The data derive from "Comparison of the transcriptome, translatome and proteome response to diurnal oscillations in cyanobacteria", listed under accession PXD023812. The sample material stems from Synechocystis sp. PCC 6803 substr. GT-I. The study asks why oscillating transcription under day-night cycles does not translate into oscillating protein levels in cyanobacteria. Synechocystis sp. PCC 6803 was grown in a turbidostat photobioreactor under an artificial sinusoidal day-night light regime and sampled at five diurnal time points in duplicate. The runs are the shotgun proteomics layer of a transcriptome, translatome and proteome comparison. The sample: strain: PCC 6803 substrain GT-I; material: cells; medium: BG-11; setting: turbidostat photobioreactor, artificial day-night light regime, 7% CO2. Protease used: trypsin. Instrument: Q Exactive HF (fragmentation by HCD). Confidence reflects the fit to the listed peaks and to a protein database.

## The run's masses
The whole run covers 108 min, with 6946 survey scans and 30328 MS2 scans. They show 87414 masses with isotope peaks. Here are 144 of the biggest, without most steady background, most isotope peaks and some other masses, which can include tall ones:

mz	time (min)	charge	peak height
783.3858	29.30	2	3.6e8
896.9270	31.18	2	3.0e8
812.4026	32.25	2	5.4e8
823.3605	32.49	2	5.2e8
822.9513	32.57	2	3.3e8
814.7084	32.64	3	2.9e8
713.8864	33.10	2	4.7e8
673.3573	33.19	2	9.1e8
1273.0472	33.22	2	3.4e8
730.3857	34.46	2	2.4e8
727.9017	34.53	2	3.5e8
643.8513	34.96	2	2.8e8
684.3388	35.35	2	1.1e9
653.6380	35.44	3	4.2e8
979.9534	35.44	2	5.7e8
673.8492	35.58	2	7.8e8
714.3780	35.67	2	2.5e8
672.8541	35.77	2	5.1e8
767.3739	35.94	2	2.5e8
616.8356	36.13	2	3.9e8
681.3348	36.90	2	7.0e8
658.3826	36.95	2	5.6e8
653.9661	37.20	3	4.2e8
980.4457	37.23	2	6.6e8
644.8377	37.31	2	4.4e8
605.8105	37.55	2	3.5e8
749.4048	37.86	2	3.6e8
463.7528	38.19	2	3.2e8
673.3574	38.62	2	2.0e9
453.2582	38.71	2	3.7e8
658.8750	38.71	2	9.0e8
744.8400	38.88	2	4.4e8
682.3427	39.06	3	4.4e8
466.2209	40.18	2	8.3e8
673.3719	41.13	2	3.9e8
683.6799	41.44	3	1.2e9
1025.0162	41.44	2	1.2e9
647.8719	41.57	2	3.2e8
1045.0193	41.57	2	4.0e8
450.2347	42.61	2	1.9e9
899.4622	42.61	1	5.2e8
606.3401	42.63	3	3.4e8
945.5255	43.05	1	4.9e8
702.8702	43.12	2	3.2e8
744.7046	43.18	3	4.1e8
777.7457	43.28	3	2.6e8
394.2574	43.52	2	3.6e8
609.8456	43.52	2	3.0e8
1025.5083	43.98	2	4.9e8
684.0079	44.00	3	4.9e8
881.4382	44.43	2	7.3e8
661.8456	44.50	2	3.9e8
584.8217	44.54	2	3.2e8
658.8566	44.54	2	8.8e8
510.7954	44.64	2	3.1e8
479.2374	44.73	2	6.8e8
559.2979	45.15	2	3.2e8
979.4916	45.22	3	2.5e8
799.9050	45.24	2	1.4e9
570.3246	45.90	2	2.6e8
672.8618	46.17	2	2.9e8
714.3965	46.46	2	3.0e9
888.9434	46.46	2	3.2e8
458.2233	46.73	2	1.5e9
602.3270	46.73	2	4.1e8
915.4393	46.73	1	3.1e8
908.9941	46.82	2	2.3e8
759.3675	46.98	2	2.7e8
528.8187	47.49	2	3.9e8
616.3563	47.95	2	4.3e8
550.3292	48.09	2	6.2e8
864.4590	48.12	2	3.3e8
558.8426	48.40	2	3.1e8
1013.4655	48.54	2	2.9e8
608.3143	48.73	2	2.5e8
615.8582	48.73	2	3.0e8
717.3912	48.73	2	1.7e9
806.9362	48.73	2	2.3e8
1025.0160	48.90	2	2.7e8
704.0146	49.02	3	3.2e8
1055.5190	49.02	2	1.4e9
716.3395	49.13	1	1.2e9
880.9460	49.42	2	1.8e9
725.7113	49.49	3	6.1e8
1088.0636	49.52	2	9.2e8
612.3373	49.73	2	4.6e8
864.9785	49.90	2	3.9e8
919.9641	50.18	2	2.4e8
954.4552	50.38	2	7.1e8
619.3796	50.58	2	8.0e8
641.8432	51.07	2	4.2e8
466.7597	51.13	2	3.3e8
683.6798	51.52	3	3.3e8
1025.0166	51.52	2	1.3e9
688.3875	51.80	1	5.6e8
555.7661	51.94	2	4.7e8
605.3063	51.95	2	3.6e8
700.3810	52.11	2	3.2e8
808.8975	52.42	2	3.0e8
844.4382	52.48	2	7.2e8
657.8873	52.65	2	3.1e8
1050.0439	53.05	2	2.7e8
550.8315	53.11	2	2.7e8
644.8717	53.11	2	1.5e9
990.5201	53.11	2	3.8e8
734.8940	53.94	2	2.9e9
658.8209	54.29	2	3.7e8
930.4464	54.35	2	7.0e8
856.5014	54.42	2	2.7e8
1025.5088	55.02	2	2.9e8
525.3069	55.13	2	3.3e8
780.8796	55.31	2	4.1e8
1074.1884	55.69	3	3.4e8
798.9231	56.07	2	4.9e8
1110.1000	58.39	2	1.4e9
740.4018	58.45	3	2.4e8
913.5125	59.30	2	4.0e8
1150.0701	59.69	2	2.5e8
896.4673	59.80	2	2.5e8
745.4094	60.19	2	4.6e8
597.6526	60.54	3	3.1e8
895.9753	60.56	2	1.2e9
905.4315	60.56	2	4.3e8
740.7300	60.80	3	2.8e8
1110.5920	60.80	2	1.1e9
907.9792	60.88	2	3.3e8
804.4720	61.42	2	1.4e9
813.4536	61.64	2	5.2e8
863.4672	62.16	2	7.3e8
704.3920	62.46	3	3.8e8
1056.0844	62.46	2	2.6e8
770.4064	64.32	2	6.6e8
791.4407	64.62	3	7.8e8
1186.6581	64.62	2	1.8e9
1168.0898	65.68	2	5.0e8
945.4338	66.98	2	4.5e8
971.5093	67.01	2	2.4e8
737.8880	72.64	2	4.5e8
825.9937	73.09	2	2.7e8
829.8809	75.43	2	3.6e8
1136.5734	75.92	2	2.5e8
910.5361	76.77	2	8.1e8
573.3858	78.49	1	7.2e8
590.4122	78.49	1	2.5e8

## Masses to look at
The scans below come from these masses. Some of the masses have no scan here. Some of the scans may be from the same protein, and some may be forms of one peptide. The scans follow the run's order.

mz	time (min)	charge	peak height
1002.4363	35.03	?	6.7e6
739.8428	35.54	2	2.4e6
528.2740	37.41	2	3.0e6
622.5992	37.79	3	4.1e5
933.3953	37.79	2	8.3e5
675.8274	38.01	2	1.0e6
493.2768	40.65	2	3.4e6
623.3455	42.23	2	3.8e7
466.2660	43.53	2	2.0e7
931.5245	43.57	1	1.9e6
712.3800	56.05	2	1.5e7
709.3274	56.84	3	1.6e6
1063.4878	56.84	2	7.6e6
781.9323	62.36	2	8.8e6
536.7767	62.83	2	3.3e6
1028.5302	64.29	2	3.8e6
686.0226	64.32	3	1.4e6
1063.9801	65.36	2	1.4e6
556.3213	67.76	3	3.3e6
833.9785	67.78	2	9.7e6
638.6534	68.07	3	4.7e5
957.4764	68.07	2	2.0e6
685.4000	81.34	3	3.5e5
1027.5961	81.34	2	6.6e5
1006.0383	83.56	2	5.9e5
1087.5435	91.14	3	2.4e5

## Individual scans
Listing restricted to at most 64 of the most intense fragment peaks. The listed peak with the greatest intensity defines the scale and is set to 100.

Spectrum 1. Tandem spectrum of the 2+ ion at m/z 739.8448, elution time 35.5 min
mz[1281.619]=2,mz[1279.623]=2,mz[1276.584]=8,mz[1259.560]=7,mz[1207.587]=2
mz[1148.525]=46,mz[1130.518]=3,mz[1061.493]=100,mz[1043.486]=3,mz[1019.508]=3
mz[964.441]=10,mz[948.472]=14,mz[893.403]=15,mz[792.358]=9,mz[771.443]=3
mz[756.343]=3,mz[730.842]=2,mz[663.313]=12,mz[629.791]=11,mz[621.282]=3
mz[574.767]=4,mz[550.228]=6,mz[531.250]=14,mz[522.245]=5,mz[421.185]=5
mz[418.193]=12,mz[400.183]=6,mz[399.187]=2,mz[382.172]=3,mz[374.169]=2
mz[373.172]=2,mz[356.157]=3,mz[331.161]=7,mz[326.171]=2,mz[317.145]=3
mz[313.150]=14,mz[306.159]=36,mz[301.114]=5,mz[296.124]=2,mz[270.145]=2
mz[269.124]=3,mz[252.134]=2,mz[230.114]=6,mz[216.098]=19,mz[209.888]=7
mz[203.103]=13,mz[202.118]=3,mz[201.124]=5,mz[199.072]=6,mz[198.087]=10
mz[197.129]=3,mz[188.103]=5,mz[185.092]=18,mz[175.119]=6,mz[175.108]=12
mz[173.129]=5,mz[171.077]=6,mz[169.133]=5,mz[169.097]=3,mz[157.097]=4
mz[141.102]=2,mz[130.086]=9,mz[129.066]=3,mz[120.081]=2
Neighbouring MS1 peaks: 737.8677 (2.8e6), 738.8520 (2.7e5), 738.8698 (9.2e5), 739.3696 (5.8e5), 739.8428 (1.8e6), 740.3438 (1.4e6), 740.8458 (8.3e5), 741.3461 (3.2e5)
Ion assignments: 175.12 [y1 +R], 306.16 [y2 +M], 421.19 [y3 +D], 550.23 [y4 +E], 663.31 [y5 +I], 792.36 [y6 +E], 893.40 [y7 +T], 964.44 [y8 +A], 1061.49 [y9 +P], 531.25 [y9^2+], 1148.53 [y10 +S], 574.77 [y10^2+], 1276.58 [y11 +Q], 203.10 [b2 +TT], 331.16 [b3 +Q], 418.19 [b4 +S], 1043.49 [y9-18], 522.25 [y9-18^2+], 1130.52 [y10-18], 1259.56 [y11-17], 629.79 [y11-18^2+], 185.09 [b2-18], 313.15 [b3-18], 400.18 [b4-18], 175.11 [a2], 730.84 [parent-18^2+], 141.10 [int PA-28], 169.10 [int PA], 188.10 [int QS-28], 198.09 [int QS-18], 202.12 [int TQ-28], 216.10 [int QS], 230.11 [int TQ], 252.13 [int PAT-18], 270.15 [int PAT], 317.15 [int TQS], 399.19 [int PATE]
Matches: {"TTQSPATEIEDMR": "firm, 99%"}
Source protein: Sll1528 protein (sll1528, P74358)

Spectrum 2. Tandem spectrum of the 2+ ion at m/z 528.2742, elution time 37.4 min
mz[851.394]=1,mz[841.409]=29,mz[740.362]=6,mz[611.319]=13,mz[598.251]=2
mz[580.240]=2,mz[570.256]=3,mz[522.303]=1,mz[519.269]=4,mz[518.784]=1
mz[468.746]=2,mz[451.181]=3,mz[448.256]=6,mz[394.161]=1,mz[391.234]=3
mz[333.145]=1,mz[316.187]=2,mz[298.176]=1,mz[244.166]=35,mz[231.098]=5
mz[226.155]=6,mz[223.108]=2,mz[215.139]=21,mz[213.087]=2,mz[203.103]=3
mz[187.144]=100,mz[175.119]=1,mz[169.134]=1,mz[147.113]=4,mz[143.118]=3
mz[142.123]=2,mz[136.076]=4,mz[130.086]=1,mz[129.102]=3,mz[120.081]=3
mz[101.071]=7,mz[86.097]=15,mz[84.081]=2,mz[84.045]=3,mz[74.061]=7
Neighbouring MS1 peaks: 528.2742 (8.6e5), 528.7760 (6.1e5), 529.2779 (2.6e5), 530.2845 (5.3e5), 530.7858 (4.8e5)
Ion assignments: 147.11 [y1 +K], 244.17 [y2 +P], 391.23 [y3 +F], 448.26 [y4 +G], 611.32 [y5 +Y], 740.36 [y6 +E], 841.41 [y7 +T], 215.14 [b2 +TL], 316.19 [b3 +T], 129.10 [y1-18], 130.09 [y1-17], 226.16 [y2-18], 468.75 [y8-18^2+], 298.18 [b3-18], 74.06 [a1], 187.14 [a2], 519.27 [parent-18^2+], 203.10 [int TE-28], 213.09 [int TE-18], 231.10 [int TE], 394.16 [int TEY], 451.18 [int TEYG], 84.05 [Imm-E-18], 84.08 [Imm-K-17], 86.10 [Imm-L/I], 120.08 [Imm-F], 136.08 [Imm-Y]
Matches: {"TLTEYGFPK": "firm, 99%"}
Source protein: Sll1528 protein (sll1528, P74358)

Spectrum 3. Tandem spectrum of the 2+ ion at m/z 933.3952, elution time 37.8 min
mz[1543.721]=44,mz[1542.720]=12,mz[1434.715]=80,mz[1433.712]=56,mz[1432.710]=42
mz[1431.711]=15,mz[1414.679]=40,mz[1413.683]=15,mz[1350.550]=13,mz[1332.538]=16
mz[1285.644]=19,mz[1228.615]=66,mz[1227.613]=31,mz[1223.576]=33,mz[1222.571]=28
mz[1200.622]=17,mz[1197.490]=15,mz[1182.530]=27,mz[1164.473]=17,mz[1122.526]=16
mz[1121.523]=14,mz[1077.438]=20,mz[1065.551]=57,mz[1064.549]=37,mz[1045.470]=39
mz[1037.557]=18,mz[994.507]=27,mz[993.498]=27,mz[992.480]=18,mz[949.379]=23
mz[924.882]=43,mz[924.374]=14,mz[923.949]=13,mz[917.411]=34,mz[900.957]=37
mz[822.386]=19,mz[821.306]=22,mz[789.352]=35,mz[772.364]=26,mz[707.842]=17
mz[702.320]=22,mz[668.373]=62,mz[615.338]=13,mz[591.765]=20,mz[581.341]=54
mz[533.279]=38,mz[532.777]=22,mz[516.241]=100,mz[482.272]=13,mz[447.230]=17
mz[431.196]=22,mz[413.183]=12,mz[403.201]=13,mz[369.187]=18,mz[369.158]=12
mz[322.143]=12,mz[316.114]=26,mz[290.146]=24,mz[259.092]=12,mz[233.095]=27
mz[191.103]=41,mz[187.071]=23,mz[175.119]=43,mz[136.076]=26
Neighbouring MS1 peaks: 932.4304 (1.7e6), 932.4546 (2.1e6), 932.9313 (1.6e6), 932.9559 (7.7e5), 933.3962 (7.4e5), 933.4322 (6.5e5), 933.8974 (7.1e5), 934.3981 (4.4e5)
Ion assignments: 175.12 [y1 +R], 290.15 [y2 +D], 516.24 [y4 +PE], 702.32 [y5 +W], 789.35 [y6 +S], 917.41 [y7 +Q], 1045.47 [y8 +Q], 1182.53 [y9 +H], 591.77 [y9^2+], 949.38 [b7], 1077.44 [b8 +Q], 1164.47 [b9 +S], 1350.55 [b10 +W], 1332.54 [b10-18], 924.88 [parent-17^2+], 413.18 [int WPE]
Matches: {"[Gln->pyro-Glu]-QWEQEHQQSWPEDR": "firm, 99%"}
Source protein: Sll1528 protein (sll1528, P74358)

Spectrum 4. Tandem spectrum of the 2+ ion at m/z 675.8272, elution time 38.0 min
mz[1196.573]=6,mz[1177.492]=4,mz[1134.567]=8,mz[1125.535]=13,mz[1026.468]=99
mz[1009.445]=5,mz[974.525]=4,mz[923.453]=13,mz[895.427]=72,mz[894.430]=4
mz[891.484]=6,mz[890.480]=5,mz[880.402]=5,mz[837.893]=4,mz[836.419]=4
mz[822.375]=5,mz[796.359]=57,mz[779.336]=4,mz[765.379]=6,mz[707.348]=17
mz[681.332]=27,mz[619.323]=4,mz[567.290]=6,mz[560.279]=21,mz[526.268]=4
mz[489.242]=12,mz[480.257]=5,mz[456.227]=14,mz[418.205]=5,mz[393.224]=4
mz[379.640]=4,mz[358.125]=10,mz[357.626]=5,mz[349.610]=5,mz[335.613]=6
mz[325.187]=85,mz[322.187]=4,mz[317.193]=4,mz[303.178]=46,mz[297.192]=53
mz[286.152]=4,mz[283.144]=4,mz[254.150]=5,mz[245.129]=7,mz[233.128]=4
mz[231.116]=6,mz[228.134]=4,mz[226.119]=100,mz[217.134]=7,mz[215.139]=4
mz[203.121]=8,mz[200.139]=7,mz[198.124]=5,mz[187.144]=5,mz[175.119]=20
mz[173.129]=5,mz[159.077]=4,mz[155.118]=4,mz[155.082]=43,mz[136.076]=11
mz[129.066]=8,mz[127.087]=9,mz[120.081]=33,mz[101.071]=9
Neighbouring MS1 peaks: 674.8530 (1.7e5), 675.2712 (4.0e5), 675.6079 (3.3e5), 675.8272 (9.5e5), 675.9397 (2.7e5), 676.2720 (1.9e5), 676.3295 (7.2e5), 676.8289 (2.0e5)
Ion assignments: 175.12 [y1 +R], 322.19 [y2 +F], 393.22 [y3 +A], 480.26 [y4 +S], 567.29 [y5 +S], 681.33 [y6 +N], 796.36 [y7 +D], 895.43 [y8 +V], 1026.47 [y9 +M], 1125.54 [y10 +V], 1196.57 [y11 +A], 155.08 [b2 +[Delta:H(2)C(2)]-AG], 226.12 [b3 +A], 325.19 [b4 +V], 456.23 [b5 +M], 779.34 [y7-17], 1009.45 [y9-17], 127.09 [a2], 198.12 [a3], 297.19 [a4], 101.07 [int GA-28], 129.07 [int GA], 159.08 [int SA], 203.12 [int VM-28], 228.13 [int GAV], 231.12 [int VM], 120.08 [Imm-F]
Matches: {"[Delta:H(2)C(2)]-AGAVMVDNSSAFR": "good, 85%"}
Source protein: Aspartate-semialdehyde dehydrogenase (asd, Q55512)

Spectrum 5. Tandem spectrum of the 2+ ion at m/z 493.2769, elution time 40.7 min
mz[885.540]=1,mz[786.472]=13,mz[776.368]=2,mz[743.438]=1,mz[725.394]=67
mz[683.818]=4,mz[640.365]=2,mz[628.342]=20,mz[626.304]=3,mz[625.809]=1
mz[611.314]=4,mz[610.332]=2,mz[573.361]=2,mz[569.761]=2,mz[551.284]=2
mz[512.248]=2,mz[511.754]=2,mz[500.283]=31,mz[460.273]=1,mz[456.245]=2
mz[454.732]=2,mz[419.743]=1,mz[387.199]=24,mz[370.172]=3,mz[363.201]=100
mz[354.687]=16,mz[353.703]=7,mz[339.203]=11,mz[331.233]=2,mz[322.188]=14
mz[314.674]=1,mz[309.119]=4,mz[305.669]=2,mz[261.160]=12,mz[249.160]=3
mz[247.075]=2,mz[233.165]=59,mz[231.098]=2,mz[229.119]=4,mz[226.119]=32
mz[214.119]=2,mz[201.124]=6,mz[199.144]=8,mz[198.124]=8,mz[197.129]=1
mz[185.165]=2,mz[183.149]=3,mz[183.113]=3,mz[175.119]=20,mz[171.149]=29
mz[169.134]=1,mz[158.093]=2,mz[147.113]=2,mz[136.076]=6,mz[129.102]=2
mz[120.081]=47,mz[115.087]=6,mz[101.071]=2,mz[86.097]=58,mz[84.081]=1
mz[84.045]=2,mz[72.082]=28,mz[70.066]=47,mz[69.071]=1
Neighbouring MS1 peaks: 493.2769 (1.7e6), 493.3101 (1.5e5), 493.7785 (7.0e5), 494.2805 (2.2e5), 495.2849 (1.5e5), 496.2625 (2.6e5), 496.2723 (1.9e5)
Ion assignments: 175.12 [y1 +R], 387.20 [y3 +PD], 500.28 [y4 +L], 628.34 [y5 +Q], 314.67 [y5^2+], 725.39 [y6 +P], 363.20 [y6^2+], 419.74 [y7^2+ +L], 261.16 [b2 +FL], 158.09 [y1-17], 370.17 [y3-17], 610.33 [y5-18], 611.31 [y5-17], 305.67 [y5-18^2+], 354.69 [y6-17^2+], 233.17 [a2], 198.12 [int PQ-28], 226.12 [int PQ], 339.20 [int LPQ], 551.28 [int PQLPD], 70.07 [Imm-P], 84.05 [Imm-Q-17], 86.10 [Imm-L/I], 101.07 [Imm-Q], 120.08 [Imm-F]
Matches: {"FLPQLPDR": "firm, 99%"}
Source protein: Anhydro-N-acetylmuramic acid kinase (anmK, P74706)

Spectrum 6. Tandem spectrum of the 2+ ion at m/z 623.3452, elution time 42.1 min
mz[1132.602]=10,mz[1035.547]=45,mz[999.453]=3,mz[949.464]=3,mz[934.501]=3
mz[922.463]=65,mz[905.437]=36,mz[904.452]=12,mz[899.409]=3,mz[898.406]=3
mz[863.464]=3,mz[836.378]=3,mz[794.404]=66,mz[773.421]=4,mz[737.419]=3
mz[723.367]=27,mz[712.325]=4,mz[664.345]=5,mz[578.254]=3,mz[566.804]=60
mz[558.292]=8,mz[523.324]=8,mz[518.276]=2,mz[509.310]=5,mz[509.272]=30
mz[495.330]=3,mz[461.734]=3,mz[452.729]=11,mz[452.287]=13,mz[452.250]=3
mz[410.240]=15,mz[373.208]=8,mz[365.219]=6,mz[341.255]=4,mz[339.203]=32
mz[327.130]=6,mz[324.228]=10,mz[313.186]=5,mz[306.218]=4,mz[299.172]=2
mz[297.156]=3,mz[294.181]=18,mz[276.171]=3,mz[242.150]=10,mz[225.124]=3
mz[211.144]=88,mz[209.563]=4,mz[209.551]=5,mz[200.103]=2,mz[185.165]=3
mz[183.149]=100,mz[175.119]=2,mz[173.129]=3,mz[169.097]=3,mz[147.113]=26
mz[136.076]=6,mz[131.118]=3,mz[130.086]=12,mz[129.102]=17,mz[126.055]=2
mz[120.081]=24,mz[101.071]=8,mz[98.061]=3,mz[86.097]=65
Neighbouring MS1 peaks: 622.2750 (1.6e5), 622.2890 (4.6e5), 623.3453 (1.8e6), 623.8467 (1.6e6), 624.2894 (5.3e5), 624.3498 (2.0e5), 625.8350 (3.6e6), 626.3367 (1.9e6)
Ion assignments: 147.11 [y1 +K], 294.18 [y2 +F], 365.22 [y3 +A], 452.25 [y4 +S], 509.27 [y5 +G], 723.37 [y7 +VD], 794.40 [y8 +A], 922.46 [y9 +Q], 461.73 [y9^2+], 1035.55 [y10 +I], 518.28 [y10^2+], 1132.60 [y11 +P], 566.80 [y11^2+], 211.14 [b2 +LP], 324.23 [b3 +I], 452.29 [b4 +Q], 523.32 [b5 +A], 737.42 [b7 +VD], 129.10 [y1-18], 130.09 [y1-17], 276.17 [y2-18], 904.45 [y9-18], 905.44 [y9-17], 452.73 [y9-18^2+], 558.29 [y11-17^2+], 306.22 [b3-18], 863.46 [b9-18], 934.50 [b10-18], 183.15 [a2], 495.33 [a5], 200.10 [int QA], 242.15 [int IQ], 299.17 [int QAV], 313.19 [int IQA], 339.20 [int PIQ], 410.24 [int PIQA], 509.31 [int PIQAV], 86.10 [Imm-L/I], 101.07 [Imm-Q], 120.08 [Imm-F]
Matches: {"LPIQAVDGSAFK": "firm, 99%"}
Source protein: Aspartate-semialdehyde dehydrogenase (asd, Q55512)

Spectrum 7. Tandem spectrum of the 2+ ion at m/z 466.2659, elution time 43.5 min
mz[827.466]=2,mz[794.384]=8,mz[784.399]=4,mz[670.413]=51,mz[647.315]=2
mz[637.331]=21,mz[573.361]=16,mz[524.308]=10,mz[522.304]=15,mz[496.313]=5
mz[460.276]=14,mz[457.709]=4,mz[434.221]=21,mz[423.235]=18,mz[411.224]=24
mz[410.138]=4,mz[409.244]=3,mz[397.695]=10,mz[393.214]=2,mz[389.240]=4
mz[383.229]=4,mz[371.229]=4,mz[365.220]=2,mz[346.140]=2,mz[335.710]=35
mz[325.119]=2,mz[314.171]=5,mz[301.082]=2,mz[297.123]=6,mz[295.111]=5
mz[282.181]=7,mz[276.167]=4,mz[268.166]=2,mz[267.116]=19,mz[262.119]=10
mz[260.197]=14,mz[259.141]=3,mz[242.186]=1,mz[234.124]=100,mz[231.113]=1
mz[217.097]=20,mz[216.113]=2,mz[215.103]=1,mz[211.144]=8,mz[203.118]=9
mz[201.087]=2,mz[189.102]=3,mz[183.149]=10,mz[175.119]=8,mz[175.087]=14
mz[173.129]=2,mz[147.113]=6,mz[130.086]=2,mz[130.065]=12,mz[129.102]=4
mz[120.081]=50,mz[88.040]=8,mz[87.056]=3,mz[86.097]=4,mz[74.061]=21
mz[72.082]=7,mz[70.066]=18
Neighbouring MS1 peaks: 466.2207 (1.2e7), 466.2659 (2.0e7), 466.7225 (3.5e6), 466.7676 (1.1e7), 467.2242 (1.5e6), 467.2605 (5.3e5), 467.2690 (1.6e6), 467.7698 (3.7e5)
Ion assignments: 147.11 [y1 +K], 260.20 [y2 +L], 389.24 [y3 +E], 460.28 [y4 +A], 573.36 [y5 +L], 670.41 [y6 +P], 335.71 [y6^2+], 409.24 [y7^2+ +F], 262.12 [b2 +NF], 129.10 [y1-18], 130.09 [y1-17], 242.19 [y2-18], 371.23 [y3-18], 87.06 [a1], 234.12 [a2], 183.15 [int PL-28], 201.09 [int AE], 211.14 [int PL], 282.18 [int PLA], 314.17 [int LAE], 411.22 [int PLAE], 524.31 [int PLAEL], 70.07 [Imm-P], 86.10 [Imm-L/I], 120.08 [Imm-F]
Matches: {"NFPLAELK": "firm, 99%"}
Source protein: Aspartate-semialdehyde dehydrogenase (asd, Q55512)
Probable co-eluting peptide: M[Oxidation]FDVFTR, charge 2, m/z 466.22; its peaks: 175.12 [y1], 276.17 [y2], 295.11 [b2], 410.14 [b3], 423.24 [y3], 522.30 [y4], 637.33 [y5], 784.40 [y6]

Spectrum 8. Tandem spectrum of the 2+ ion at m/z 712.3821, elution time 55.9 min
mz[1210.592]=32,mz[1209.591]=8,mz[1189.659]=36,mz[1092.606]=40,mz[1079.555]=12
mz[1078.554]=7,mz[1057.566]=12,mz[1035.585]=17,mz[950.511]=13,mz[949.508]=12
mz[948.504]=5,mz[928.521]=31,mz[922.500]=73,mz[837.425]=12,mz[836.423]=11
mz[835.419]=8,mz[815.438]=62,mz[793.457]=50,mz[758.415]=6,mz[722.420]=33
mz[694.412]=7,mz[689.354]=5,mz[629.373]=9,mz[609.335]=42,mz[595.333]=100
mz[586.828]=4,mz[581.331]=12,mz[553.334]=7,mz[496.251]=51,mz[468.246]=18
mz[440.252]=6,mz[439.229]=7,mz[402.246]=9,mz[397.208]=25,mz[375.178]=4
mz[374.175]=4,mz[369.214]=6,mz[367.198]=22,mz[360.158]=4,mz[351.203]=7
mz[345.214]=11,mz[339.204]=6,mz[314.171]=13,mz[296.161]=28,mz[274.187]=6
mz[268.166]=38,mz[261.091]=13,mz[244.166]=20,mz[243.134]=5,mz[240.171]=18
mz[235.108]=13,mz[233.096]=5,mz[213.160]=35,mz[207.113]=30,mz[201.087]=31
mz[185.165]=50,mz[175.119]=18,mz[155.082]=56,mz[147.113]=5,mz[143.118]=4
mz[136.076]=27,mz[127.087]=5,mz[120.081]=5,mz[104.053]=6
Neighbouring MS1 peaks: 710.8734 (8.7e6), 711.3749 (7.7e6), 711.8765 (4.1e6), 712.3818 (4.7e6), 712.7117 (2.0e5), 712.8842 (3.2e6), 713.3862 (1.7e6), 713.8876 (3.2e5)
Ion assignments: 175.12 [y1 +R], 439.23 [y3 +TY], 496.25 [y4 +G], 609.34 [y5 +L], 722.42 [y6 +L], 793.46 [y7 +A], 922.50 [y8 +E], 1035.59 [y9 +I], 1092.61 [y10 +G], 1189.66 [y11 +P], 595.33 [y11^2+], 235.11 [b2 +YA], 815.44 [b8], 928.52 [b9 +L], 207.11 [a2], 127.09 [int PG-28], 155.08 [int PG], 201.09 [int EA], 243.13 [int IE], 268.17 [int PGI], 296.16 [int IEA-18], 314.17 [int IEA], 339.20 [int APGI], 397.21 [int PGIE], 468.25 [int PGIEA], 581.33 [int PGIEAL], 136.08 [Imm-Y]
Matches: {"YAPGIEALLGTYR": "firm, 99%"}
Source protein: Sll1528 protein (sll1528, P74358)

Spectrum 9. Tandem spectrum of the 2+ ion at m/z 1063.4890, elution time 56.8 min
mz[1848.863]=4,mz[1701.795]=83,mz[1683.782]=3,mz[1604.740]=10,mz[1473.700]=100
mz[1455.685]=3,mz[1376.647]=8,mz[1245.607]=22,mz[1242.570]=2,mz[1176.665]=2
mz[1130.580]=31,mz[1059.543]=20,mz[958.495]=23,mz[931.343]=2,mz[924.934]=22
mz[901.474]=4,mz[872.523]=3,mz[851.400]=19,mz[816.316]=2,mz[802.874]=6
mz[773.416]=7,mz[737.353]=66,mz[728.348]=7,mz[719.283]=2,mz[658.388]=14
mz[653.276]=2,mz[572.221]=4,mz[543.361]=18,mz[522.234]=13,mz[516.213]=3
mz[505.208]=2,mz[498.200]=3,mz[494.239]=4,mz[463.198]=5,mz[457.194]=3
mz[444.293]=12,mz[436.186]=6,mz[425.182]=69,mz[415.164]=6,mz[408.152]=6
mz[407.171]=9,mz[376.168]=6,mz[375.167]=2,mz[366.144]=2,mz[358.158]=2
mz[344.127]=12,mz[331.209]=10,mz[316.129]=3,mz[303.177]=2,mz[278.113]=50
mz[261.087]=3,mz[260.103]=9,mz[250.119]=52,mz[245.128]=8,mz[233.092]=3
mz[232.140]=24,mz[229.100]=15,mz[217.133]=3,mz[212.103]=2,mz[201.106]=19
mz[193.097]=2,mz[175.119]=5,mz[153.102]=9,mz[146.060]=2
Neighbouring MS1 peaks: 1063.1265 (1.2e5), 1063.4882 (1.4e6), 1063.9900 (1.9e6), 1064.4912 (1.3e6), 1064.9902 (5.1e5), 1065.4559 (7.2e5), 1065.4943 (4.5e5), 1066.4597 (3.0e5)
Ion assignments: 175.12 [y1 +R], 232.14 [y2 +G], 331.21 [y3 +V], 444.29 [y4 +L], 543.36 [y5 +V], 658.39 [y6 +D], 773.42 [y7 +D], 901.47 [y8 +Q], 958.50 [y9 +G], 1059.54 [y10 +T], 1130.58 [y11 +A], 1245.61 [y12 +D], 1376.65 [y13 +M], 1473.70 [y14 +P], 737.35 [y14^2+], 1604.74 [y15 +M], 802.87 [y15^2+], 1701.80 [y16 +P], 851.40 [y16^2+], 1848.86 [y17 +F], 924.93 [y17^2+], 278.11 [b2 +NY], 425.18 [b3 +F], 522.23 [b4 +P], 653.28 [b5 +M], 1455.69 [y14-18], 728.35 [y14-18^2+], 1683.78 [y16-18], 260.10 [b2-18], 261.09 [b2-17], 407.17 [b3-18], 408.15 [b3-17], 505.21 [b4-17], 250.12 [a2], 494.24 [a4], 201.11 [int PM-28], 217.13 [int FP-28], 229.10 [int PM], 245.13 [int FP], 344.13 [int PMD], 376.17 [int FPM], 415.16 [int PMDA], 457.19 [int PMPM], 516.21 [int PMDAT], 572.22 [int PMPMD]
Matches: {"NYFPMPMDATGQDDVLVGR": "firm, 99%"}
Source protein: Aspartate-semialdehyde dehydrogenase (asd, Q55512)

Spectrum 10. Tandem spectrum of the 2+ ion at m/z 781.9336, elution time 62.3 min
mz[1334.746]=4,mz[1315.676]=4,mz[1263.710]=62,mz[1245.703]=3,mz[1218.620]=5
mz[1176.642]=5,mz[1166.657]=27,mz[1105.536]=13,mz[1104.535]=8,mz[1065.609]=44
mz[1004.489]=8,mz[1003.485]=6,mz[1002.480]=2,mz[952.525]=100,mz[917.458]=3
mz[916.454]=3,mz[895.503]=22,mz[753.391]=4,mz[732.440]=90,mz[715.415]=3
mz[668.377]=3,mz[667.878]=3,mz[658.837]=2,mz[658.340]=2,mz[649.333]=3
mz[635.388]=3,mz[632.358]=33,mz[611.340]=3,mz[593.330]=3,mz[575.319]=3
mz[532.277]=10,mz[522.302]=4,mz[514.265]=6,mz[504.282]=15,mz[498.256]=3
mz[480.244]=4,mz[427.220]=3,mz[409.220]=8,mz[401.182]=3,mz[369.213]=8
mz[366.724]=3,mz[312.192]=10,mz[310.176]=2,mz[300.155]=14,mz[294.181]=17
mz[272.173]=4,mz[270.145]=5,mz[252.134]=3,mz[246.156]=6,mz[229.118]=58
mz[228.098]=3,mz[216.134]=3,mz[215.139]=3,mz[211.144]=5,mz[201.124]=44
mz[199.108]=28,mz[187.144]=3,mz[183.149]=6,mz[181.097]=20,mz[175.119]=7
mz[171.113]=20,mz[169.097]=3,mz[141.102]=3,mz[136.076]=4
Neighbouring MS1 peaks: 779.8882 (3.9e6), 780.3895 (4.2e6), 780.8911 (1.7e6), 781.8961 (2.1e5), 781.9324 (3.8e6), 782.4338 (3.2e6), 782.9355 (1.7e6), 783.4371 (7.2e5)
Ion assignments: 175.12 [y1 +R], 246.16 [y2 +A], 409.22 [y3 +Y], 522.30 [y4 +L], 635.39 [y5 +L], 732.44 [y6 +P], 895.50 [y7 +Y], 952.53 [y8 +G], 1065.61 [y9 +L], 1166.66 [y10 +T], 1263.71 [y11 +P], 632.36 [y11^2+], 1334.75 [y12 +A], 667.88 [y12^2+], 229.12 [b2 +DL], 300.16 [b3 +A], 498.26 [b5 +PT], 611.34 [b6 +L], 715.42 [y6-17], 575.32 [y10-17^2+], 1245.70 [y11-18], 480.24 [b5-18], 593.33 [b6-18], 201.12 [a2], 141.10 [int AP-28], 169.10 [int AP], 171.11 [int LG], 181.10 [int PT-18], 183.15 [int PL-28], 187.14 [int TL-28], 199.11 [int PT], 211.14 [int PL], 215.14 [int TL], 252.13 [int APT-18], 270.15 [int APT], 294.18 [int PTL-18], 312.19 [int PTL], 369.21 [int PTLG], 532.28 [int PTLGY], 136.08 [Imm-Y], 668.38 [y12^2+ M+1]
Matches: {"DLAPTLGYPLLYAR": "firm, 99%"}
Source protein: Sll1528 protein (sll1528, P74358)

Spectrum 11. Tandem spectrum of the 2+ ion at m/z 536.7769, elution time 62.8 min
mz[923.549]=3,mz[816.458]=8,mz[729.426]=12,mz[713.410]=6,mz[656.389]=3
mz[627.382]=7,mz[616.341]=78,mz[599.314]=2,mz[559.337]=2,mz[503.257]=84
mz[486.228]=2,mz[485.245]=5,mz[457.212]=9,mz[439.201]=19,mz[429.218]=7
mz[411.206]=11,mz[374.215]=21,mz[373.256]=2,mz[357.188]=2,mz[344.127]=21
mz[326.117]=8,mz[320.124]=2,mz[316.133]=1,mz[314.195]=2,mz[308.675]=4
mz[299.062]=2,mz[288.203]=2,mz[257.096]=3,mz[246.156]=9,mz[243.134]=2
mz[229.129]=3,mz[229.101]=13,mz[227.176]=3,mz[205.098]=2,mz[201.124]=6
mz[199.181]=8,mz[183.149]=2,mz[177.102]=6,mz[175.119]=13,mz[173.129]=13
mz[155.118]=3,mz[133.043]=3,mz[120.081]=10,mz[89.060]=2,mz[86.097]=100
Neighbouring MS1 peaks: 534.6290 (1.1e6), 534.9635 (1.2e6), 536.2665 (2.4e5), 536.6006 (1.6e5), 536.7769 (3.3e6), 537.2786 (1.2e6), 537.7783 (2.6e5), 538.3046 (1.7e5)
Ion assignments: 175.12 [y1 +R], 246.16 [y2 +A], 374.22 [y3 +Q], 503.26 [y4 +E], 616.34 [y5 +I], 308.68 [y5^2+], 729.43 [y6 +L], 816.46 [y7 +S], 257.10 [b2 +C[Pyro-carbamidomethyl]L], 344.13 [b3 +S], 457.21 [b4 +L], 229.13 [y2-17], 357.19 [y3-17], 485.25 [y4-18], 486.23 [y4-17], 599.31 [y5-17], 326.12 [b3-18], 439.20 [b4-18], 229.10 [a2], 316.13 [a3], 429.22 [a4], 173.13 [int LS-28], 199.18 [int LI-28], 201.12 [int LS], 227.18 [int LI], 243.13 [int IE], 86.10 [Imm-L/I]
Matches: {"C[Pyro-carbamidomethyl]LSLIEQAR": "fair, 75%"}
Source protein: Sll1528 protein (sll1528, P74358), if the peptide is right

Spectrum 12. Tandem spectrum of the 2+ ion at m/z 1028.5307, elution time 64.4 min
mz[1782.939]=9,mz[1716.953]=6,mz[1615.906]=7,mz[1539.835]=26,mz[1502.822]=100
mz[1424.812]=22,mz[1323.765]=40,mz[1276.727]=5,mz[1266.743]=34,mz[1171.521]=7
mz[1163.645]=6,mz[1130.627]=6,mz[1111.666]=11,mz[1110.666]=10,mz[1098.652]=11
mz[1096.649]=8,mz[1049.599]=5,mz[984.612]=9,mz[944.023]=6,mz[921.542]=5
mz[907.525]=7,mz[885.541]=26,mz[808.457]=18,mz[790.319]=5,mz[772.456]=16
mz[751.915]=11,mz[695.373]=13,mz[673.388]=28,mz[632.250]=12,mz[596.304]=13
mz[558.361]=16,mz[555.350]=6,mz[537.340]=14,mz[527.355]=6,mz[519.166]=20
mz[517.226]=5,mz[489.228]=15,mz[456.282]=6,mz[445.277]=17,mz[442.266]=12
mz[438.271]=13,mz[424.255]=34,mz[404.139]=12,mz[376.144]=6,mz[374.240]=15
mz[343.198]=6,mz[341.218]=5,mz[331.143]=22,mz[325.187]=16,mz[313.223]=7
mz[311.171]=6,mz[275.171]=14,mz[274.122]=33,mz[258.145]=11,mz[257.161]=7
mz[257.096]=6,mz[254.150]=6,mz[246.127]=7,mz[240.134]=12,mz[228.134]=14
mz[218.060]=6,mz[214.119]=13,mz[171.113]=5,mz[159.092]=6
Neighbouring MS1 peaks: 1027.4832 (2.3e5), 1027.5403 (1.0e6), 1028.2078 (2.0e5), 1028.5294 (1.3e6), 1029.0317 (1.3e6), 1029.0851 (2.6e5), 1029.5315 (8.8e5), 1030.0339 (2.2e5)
Ion assignments: 275.17 [y2 +QK], 374.24 [y3 +V], 445.28 [y4 +A], 558.36 [y5 +L], 673.39 [y6 +D], 772.46 [y7 +V], 885.54 [y8 +L], 984.61 [y9 +V], 1098.65 [y10 +N], 1266.74 [y12 +PA], 1323.77 [y13 +G], 1424.81 [y14 +T], 1539.84 [y15 +D], 1782.94 [y17 +GW], 274.12 [b2 +IC[Carbamidomethyl]], 331.14 [b3 +G], 517.23 [b4 +W], 632.25 [b5 +D], 790.32 [b7 +TG], 1171.52 [b11], 257.16 [y2-18], 258.15 [y2-17], 246.13 [a2], 489.23 [a4], 214.12 [int NV], 218.06 [int C[Carbamidomethyl]G], 404.14 [int C[Carbamidomethyl]GW], 519.17 [int C[Carbamidomethyl]GWD], 159.09 [Imm-W]
Matches: {"IC[Carbamidomethyl]GWDTGPANVLVDLAVQK": "firm, 99%"}
Source protein: Anhydro-N-acetylmuramic acid kinase (anmK, P74706)
Probable co-eluting peptide: VAGLTIPELNQILVSQYAK, charge 2, m/z 1029.09; its peaks: 171.11 [b2], 228.13 [b3], 341.22 [b4], 442.27 [b5], 555.35 [b6], 596.30 [y5], 695.37 [y6], 808.46 [y7], 921.54 [y8], 1049.60 [y9], 1163.65 [y10], 1276.73 [y11], 1502.82 [y13], 1615.91 [y14], 1716.95 [y15]

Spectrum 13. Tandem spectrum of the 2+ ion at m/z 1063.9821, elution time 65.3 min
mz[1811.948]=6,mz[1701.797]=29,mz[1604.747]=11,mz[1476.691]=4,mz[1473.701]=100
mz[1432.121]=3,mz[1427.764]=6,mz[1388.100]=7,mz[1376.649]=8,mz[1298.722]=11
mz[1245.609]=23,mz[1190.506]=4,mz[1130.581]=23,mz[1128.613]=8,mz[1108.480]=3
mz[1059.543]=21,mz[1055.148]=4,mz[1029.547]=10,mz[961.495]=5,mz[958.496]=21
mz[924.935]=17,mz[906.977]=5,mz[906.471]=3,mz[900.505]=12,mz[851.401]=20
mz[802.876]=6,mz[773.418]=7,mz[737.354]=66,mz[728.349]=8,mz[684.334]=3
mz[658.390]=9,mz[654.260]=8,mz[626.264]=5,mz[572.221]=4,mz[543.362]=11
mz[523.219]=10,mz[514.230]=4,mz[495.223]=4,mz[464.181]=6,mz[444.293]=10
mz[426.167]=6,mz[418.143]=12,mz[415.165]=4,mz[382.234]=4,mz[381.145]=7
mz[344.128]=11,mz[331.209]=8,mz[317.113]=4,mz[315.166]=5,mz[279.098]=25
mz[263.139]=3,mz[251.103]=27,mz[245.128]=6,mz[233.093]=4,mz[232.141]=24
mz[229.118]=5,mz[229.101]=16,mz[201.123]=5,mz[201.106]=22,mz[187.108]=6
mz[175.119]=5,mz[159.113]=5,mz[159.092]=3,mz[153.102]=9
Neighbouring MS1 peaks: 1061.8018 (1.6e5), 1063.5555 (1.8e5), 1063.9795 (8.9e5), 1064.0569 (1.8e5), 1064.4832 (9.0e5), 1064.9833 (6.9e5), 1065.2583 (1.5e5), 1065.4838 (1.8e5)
Against scan 9, the neutral mass is about 0.99 Da heavier. The peaks in common include scan 9's y13, y14, y14^2+, y15, y15^2+, y16, y16^2+ and y17^2+. Moved by the same mass: scan 9's b2 to 279.10, b3 to 426.17, b4 to 523.22, b5 to 654.26.
Ion assignments: 175.12 [y1 +R], 232.14 [y2 +G], 331.21 [y3 +V], 444.29 [y4 +L], 543.36 [y5 +V], 658.39 [y6 +D], 773.42 [y7 +D], 958.50 [y9 +GQ], 1059.54 [y10 +T], 1130.58 [y11 +A], 1245.61 [y12 +D], 1376.65 [y13 +M], 1473.70 [y14 +P], 737.35 [y14^2+], 1604.75 [y15 +M], 802.88 [y15^2+], 1701.80 [y16 +P], 851.40 [y16^2+], 924.94 [y17^2+ +F], 279.10 [b2 +N[Deamidated]Y], 426.17 [b3 +F], 523.22 [b4 +P], 654.26 [b5 +M], 728.35 [y14-18^2+], 251.10 [a2], 495.22 [a4], 626.26 [a5], 201.11 [int PM-28], 229.10 [int PM], 245.13 [int FP], 344.13 [int PMD], 415.17 [int PMDA], 572.22 [int PMPMD]
Matches: {"N[Deamidated]YFPMPMDATGQDDVLVGR": "good, 95%"}
Source protein: Aspartate-semialdehyde dehydrogenase (asd, Q55512)

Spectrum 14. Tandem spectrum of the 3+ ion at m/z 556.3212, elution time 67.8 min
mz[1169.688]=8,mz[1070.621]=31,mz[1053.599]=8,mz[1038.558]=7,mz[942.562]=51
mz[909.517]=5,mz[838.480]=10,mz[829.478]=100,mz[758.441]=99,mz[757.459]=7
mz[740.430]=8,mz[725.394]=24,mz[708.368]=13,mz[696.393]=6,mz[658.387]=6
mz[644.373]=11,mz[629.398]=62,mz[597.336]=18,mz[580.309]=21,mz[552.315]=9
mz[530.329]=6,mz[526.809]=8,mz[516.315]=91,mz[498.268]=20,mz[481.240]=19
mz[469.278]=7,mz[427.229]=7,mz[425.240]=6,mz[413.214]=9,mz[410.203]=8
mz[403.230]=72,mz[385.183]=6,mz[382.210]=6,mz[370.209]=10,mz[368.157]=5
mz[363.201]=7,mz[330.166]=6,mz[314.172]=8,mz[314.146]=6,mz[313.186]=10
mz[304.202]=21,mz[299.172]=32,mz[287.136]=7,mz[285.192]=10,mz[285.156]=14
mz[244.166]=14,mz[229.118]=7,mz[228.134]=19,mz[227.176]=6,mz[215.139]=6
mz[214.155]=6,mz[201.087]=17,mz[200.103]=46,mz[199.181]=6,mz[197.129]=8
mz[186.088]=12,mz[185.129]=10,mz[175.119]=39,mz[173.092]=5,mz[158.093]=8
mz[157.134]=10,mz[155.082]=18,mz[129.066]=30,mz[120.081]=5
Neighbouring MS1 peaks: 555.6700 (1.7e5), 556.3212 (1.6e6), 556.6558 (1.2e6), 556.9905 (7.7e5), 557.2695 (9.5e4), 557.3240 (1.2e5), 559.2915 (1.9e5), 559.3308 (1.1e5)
Ion assignments: 175.12 [y1 +R], 403.23 [y3 +VE], 516.32 [y4 +L], 629.40 [y5 +L], 758.44 [y6 +E], 829.48 [y7 +A], 942.56 [y8 +I], 1070.62 [y9 +Q], 1169.69 [y10 +V], 129.07 [b2 +GA], 200.10 [b3 +A], 313.19 [b4 +L], 427.23 [b5 +N], 498.27 [b6 +A], 597.34 [b7 +V], 725.39 [b8 +Q], 838.48 [b9 +I], 909.52 [b10 +A], 1038.56 [b11 +E], 158.09 [y1-17], 287.14 [y2-17], 740.43 [y6-18], 1053.60 [y9-17], 526.81 [y9-18^2+], 410.20 [b5-17], 481.24 [b6-17], 580.31 [b7-17], 708.37 [b8-17], 285.19 [a4], 157.13 [int AL-28], 173.09 [int AE-28], 185.13 [int AL], 186.09 [int NA], 199.18 [int LL-28], 201.09 [int AE], 227.18 [int LL], 228.13 [int LN], 229.12 [int VE], 285.16 [int NAV], 299.17 [int ALN], 314.17 [int IAE], 370.21 [int AALN], 413.21 [int NAVQ]
Matches: {"GAALNAVQIAELLVER": "firm, 99%"}
Source protein: Aspartate-semialdehyde dehydrogenase (asd, Q55512)

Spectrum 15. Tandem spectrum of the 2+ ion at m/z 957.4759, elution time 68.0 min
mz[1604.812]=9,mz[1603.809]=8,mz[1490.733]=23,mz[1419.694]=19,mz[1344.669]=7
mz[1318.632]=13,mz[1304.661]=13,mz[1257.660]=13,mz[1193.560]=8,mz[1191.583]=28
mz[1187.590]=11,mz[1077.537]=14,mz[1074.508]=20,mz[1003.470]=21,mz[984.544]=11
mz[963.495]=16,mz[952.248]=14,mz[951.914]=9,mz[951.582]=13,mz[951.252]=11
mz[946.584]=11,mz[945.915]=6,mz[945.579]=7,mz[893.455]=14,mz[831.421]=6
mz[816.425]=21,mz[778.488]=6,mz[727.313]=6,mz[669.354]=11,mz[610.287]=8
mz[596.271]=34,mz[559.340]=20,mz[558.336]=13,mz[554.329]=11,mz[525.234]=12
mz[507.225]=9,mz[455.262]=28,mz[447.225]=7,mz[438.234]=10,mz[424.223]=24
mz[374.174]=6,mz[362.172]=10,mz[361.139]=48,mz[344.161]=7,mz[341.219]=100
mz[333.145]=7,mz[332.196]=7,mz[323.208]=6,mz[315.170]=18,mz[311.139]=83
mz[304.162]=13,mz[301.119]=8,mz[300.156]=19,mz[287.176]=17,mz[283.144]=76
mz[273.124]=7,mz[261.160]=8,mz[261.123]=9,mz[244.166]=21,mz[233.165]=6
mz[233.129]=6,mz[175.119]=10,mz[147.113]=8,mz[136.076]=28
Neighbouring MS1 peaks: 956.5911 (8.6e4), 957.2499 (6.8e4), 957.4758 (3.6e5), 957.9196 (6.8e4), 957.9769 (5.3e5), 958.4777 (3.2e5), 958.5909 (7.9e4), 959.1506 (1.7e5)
Ion assignments: 147.11 [y1 +K], 244.17 [y2 +P], 341.22 [y3 +P], 455.26 [y4 +N], 554.33 [y5 +V], 669.35 [y6 +D], 816.43 [y7 +F], 963.50 [y8 +F], 1077.54 [y9 +N], 1191.58 [y10 +N], 1304.66 [y11 +L], 1419.69 [y12 +D], 1490.73 [y13 +A], 1603.81 [y14 +L], 311.14 [b2 +YF], 424.22 [b3 +L], 610.29 [b5 +AD], 323.21 [y3-18], 438.23 [y4-17], 283.14 [a2], 233.17 [int FL-28], 261.16 [int FL], 300.16 [int LAD], 332.20 [int FLA], 362.17 [int FDV], 447.23 [int FLAD], 136.08 [Imm-Y], 1604.81 [y14 M+1]
Matches: {"YFLADLNNFFDVNPPK": "firm, 99%"}
Source protein: Sll1528 protein (sll1528, P74358)

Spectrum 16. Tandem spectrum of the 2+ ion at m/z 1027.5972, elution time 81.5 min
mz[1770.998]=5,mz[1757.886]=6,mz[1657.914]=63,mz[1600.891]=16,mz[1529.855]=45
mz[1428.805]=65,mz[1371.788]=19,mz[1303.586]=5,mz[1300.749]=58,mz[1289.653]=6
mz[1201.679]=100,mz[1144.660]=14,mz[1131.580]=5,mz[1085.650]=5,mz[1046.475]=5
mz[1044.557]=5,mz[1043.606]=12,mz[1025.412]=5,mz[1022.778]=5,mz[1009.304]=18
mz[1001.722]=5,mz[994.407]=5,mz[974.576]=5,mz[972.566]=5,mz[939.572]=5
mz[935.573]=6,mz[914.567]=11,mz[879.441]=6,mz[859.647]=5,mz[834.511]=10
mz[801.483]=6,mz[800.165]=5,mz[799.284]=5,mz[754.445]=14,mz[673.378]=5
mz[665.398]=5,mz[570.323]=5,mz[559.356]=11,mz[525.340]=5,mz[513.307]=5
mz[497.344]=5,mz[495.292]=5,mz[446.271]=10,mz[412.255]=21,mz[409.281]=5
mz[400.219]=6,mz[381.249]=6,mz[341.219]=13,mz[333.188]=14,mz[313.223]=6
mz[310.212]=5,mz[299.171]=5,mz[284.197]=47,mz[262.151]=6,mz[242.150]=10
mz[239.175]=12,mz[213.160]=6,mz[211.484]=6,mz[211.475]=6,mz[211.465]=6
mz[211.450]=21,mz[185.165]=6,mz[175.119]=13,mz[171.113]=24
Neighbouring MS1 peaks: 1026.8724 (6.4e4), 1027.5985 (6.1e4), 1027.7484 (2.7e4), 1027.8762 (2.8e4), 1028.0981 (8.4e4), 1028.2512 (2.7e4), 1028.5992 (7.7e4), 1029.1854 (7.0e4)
Ion assignments: 175.12 [y1 +R], 262.15 [y2 +S], 333.19 [y3 +A], 446.27 [y4 +L], 559.36 [y5 +L], 801.48 [y7 +LE], 914.57 [y8 +L], 1043.61 [y9 +E], 1144.66 [y10 +T], 1201.68 [y11 +G], 1300.75 [y12 +V], 1371.79 [y13 +A], 1428.81 [y14 +G], 1529.86 [y15 +T], 1600.89 [y16 +A], 1657.91 [y17 +G], 1771.00 [y18 +L], 171.11 [b2 +VA], 284.20 [b3 +I], 525.34 [b6 +LGA], 754.45 [b9 +TGA], 665.40 [b8-18], 497.34 [a6], 242.15 [int LGA]
Matches: {"VAILGATGAVGTELLELLASR": "firm, 99%"}
Source protein: Aspartate-semialdehyde dehydrogenase (asd, Q55512)

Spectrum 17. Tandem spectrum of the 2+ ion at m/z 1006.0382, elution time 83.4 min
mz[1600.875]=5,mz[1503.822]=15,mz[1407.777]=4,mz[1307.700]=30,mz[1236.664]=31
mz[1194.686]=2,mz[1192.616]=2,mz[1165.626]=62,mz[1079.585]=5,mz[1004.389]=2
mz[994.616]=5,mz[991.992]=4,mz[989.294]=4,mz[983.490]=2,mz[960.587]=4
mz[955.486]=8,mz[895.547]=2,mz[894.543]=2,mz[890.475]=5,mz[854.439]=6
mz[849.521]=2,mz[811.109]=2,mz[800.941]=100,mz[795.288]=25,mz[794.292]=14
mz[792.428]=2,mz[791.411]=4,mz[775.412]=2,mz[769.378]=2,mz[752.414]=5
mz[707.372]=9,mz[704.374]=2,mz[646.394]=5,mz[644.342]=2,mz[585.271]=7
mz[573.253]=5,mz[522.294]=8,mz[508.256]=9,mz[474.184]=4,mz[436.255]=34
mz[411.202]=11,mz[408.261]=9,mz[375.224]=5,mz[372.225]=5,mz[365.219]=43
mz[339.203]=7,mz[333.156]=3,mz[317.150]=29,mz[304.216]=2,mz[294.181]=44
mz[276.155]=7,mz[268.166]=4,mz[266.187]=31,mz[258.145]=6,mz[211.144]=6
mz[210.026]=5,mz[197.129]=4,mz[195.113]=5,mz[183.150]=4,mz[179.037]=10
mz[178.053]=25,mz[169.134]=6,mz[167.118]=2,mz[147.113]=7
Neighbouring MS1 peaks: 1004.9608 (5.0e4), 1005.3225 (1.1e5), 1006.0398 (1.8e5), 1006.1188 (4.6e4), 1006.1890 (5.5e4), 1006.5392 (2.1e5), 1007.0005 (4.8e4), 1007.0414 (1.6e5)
Ion assignments: 147.11 [y1 +K], 276.16 [y2 +E], 375.22 [y3 +V], 522.29 [y4 +F], 707.37 [y6 +GQ], 854.44 [y7 +F], 955.49 [y8 +T], 1165.63 [y10 +PL], 1236.66 [y11 +A], 1307.70 [y12 +A], 1503.82 [y14 +PV], 752.41 [y14^2+], 1600.88 [y15 +P], 800.94 [y15^2+], 411.20 [b3 +[Gln->pyro-Glu]-QWL], 508.26 [b4 +P], 704.37 [b6 +PV], 775.41 [b7 +A], 258.15 [y2-18], 792.43 [y15-17^2+], 167.12 [int PP-28], 169.13 [int PV-28], 183.15 [int LP-28], 195.11 [int PP], 197.13 [int PV], 211.14 [int LP], 268.17 [int PVA], 294.18 [int PPV], 333.16 [int FGQ], 339.20 [int PVAA], 365.22 [int PPVA], 436.26 [int PPVAA], 644.34 [int PLTFGQ]
Matches: {"[Gln->pyro-Glu]-QWLPPVAAPLTFGQFVEK": "firm, 99%"}
Source protein: Ribosomal RNA small subunit methyltransferase E (rsmE, P72667)

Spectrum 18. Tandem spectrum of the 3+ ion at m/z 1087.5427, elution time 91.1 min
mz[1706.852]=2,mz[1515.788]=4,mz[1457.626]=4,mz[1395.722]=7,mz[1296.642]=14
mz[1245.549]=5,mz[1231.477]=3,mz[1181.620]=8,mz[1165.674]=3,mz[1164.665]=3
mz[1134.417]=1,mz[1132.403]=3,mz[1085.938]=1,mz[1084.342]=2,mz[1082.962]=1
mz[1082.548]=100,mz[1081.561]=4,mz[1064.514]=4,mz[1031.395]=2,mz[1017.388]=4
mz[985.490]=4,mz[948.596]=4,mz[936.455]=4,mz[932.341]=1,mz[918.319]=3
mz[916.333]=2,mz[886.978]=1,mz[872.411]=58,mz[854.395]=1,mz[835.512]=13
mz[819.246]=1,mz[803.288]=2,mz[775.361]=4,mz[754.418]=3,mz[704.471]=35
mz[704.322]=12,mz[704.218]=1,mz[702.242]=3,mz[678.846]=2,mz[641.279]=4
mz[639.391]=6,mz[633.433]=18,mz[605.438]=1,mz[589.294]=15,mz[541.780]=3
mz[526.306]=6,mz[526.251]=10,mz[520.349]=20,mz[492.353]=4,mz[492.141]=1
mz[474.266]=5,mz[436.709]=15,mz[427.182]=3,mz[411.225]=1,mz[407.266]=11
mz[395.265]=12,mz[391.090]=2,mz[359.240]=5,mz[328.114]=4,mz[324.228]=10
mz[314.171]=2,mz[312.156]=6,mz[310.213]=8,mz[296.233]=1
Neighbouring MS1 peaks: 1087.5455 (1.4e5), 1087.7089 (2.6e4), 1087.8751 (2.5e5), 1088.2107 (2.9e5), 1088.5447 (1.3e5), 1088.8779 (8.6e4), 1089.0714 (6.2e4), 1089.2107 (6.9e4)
Ion assignments: none
Matches: no confident match

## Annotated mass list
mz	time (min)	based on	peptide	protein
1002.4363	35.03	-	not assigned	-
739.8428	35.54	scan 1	TTQSPATEIEDMR	Sll1528 protein (P74358)
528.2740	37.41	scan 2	TLTEYGFPK	Sll1528 protein (P74358)
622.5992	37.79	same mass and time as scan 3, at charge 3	[Gln->pyro-Glu]-QWEQEHQQSWPEDR	Sll1528 protein (P74358)
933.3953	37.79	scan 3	[Gln->pyro-Glu]-QWEQEHQQSWPEDR	Sll1528 protein (P74358)
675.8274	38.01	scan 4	[Delta:H(2)C(2)]-AGAVMVDNSSAFR	asd
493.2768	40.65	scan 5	FLPQLPDR	anmK
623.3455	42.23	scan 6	LPIQAVDGSAFK	asd
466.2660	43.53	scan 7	NFPLAELK	asd
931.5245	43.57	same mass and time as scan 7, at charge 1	NFPLAELK	asd
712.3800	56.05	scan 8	YAPGIEALLGTYR	Sll1528 protein (P74358)
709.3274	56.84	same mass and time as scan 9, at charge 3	NYFPMPMDATGQDDVLVGR	asd
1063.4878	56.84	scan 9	NYFPMPMDATGQDDVLVGR	asd
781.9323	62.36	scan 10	DLAPTLGYPLLYAR	Sll1528 protein (P74358)
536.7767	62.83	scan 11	C[Pyro-carbamidomethyl]LSLIEQAR (uncertain)	Sll1528 protein (P74358), if the peptide is right
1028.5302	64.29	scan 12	IC[Carbamidomethyl]GWDTGPANVLVDLAVQK	anmK
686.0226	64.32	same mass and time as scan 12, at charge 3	IC[Carbamidomethyl]GWDTGPANVLVDLAVQK	anmK
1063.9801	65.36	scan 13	N[Deamidated]YFPMPMDATGQDDVLVGR	asd
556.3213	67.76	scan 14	GAALNAVQIAELLVER	asd
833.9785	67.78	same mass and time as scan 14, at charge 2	GAALNAVQIAELLVER	asd
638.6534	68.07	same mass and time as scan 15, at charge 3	YFLADLNNFFDVNPPK	Sll1528 protein (P74358)
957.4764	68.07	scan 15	YFLADLNNFFDVNPPK	Sll1528 protein (P74358)
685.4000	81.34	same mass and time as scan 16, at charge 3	VAILGATGAVGTELLELLASR	asd
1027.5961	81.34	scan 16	VAILGATGAVGTELLELLASR	asd
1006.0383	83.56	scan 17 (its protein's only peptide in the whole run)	[Gln->pyro-Glu]-QWLPPVAAPLTFGQFVEK	rsmE (rests on one peptide)
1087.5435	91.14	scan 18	not assigned	-

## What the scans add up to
- Scans 1, 2, 3, 8, 10 and 15: 6 peptides of Sll1528 protein (sll1528, P74358). These scans cover residues 59-74, 562-570, 673-686, 836-848, 915-927 and 953-966 of its 996 residues. Scan 11 may belong here too.
- Scans 4, 6, 7, 9, 13, 14 and 16: 6 peptides of Aspartate-semialdehyde dehydrogenase (asd, Q55512). These scans cover residues 7-35, 54-65, 89-101, 279-297 and 320-335 of its 338 residues.
- Scans 5 and 12: 2 peptides of Anhydro-N-acetylmuramic acid kinase (anmK, P74706). These scans cover residues 191-209 and 297-304 of its 387 residues.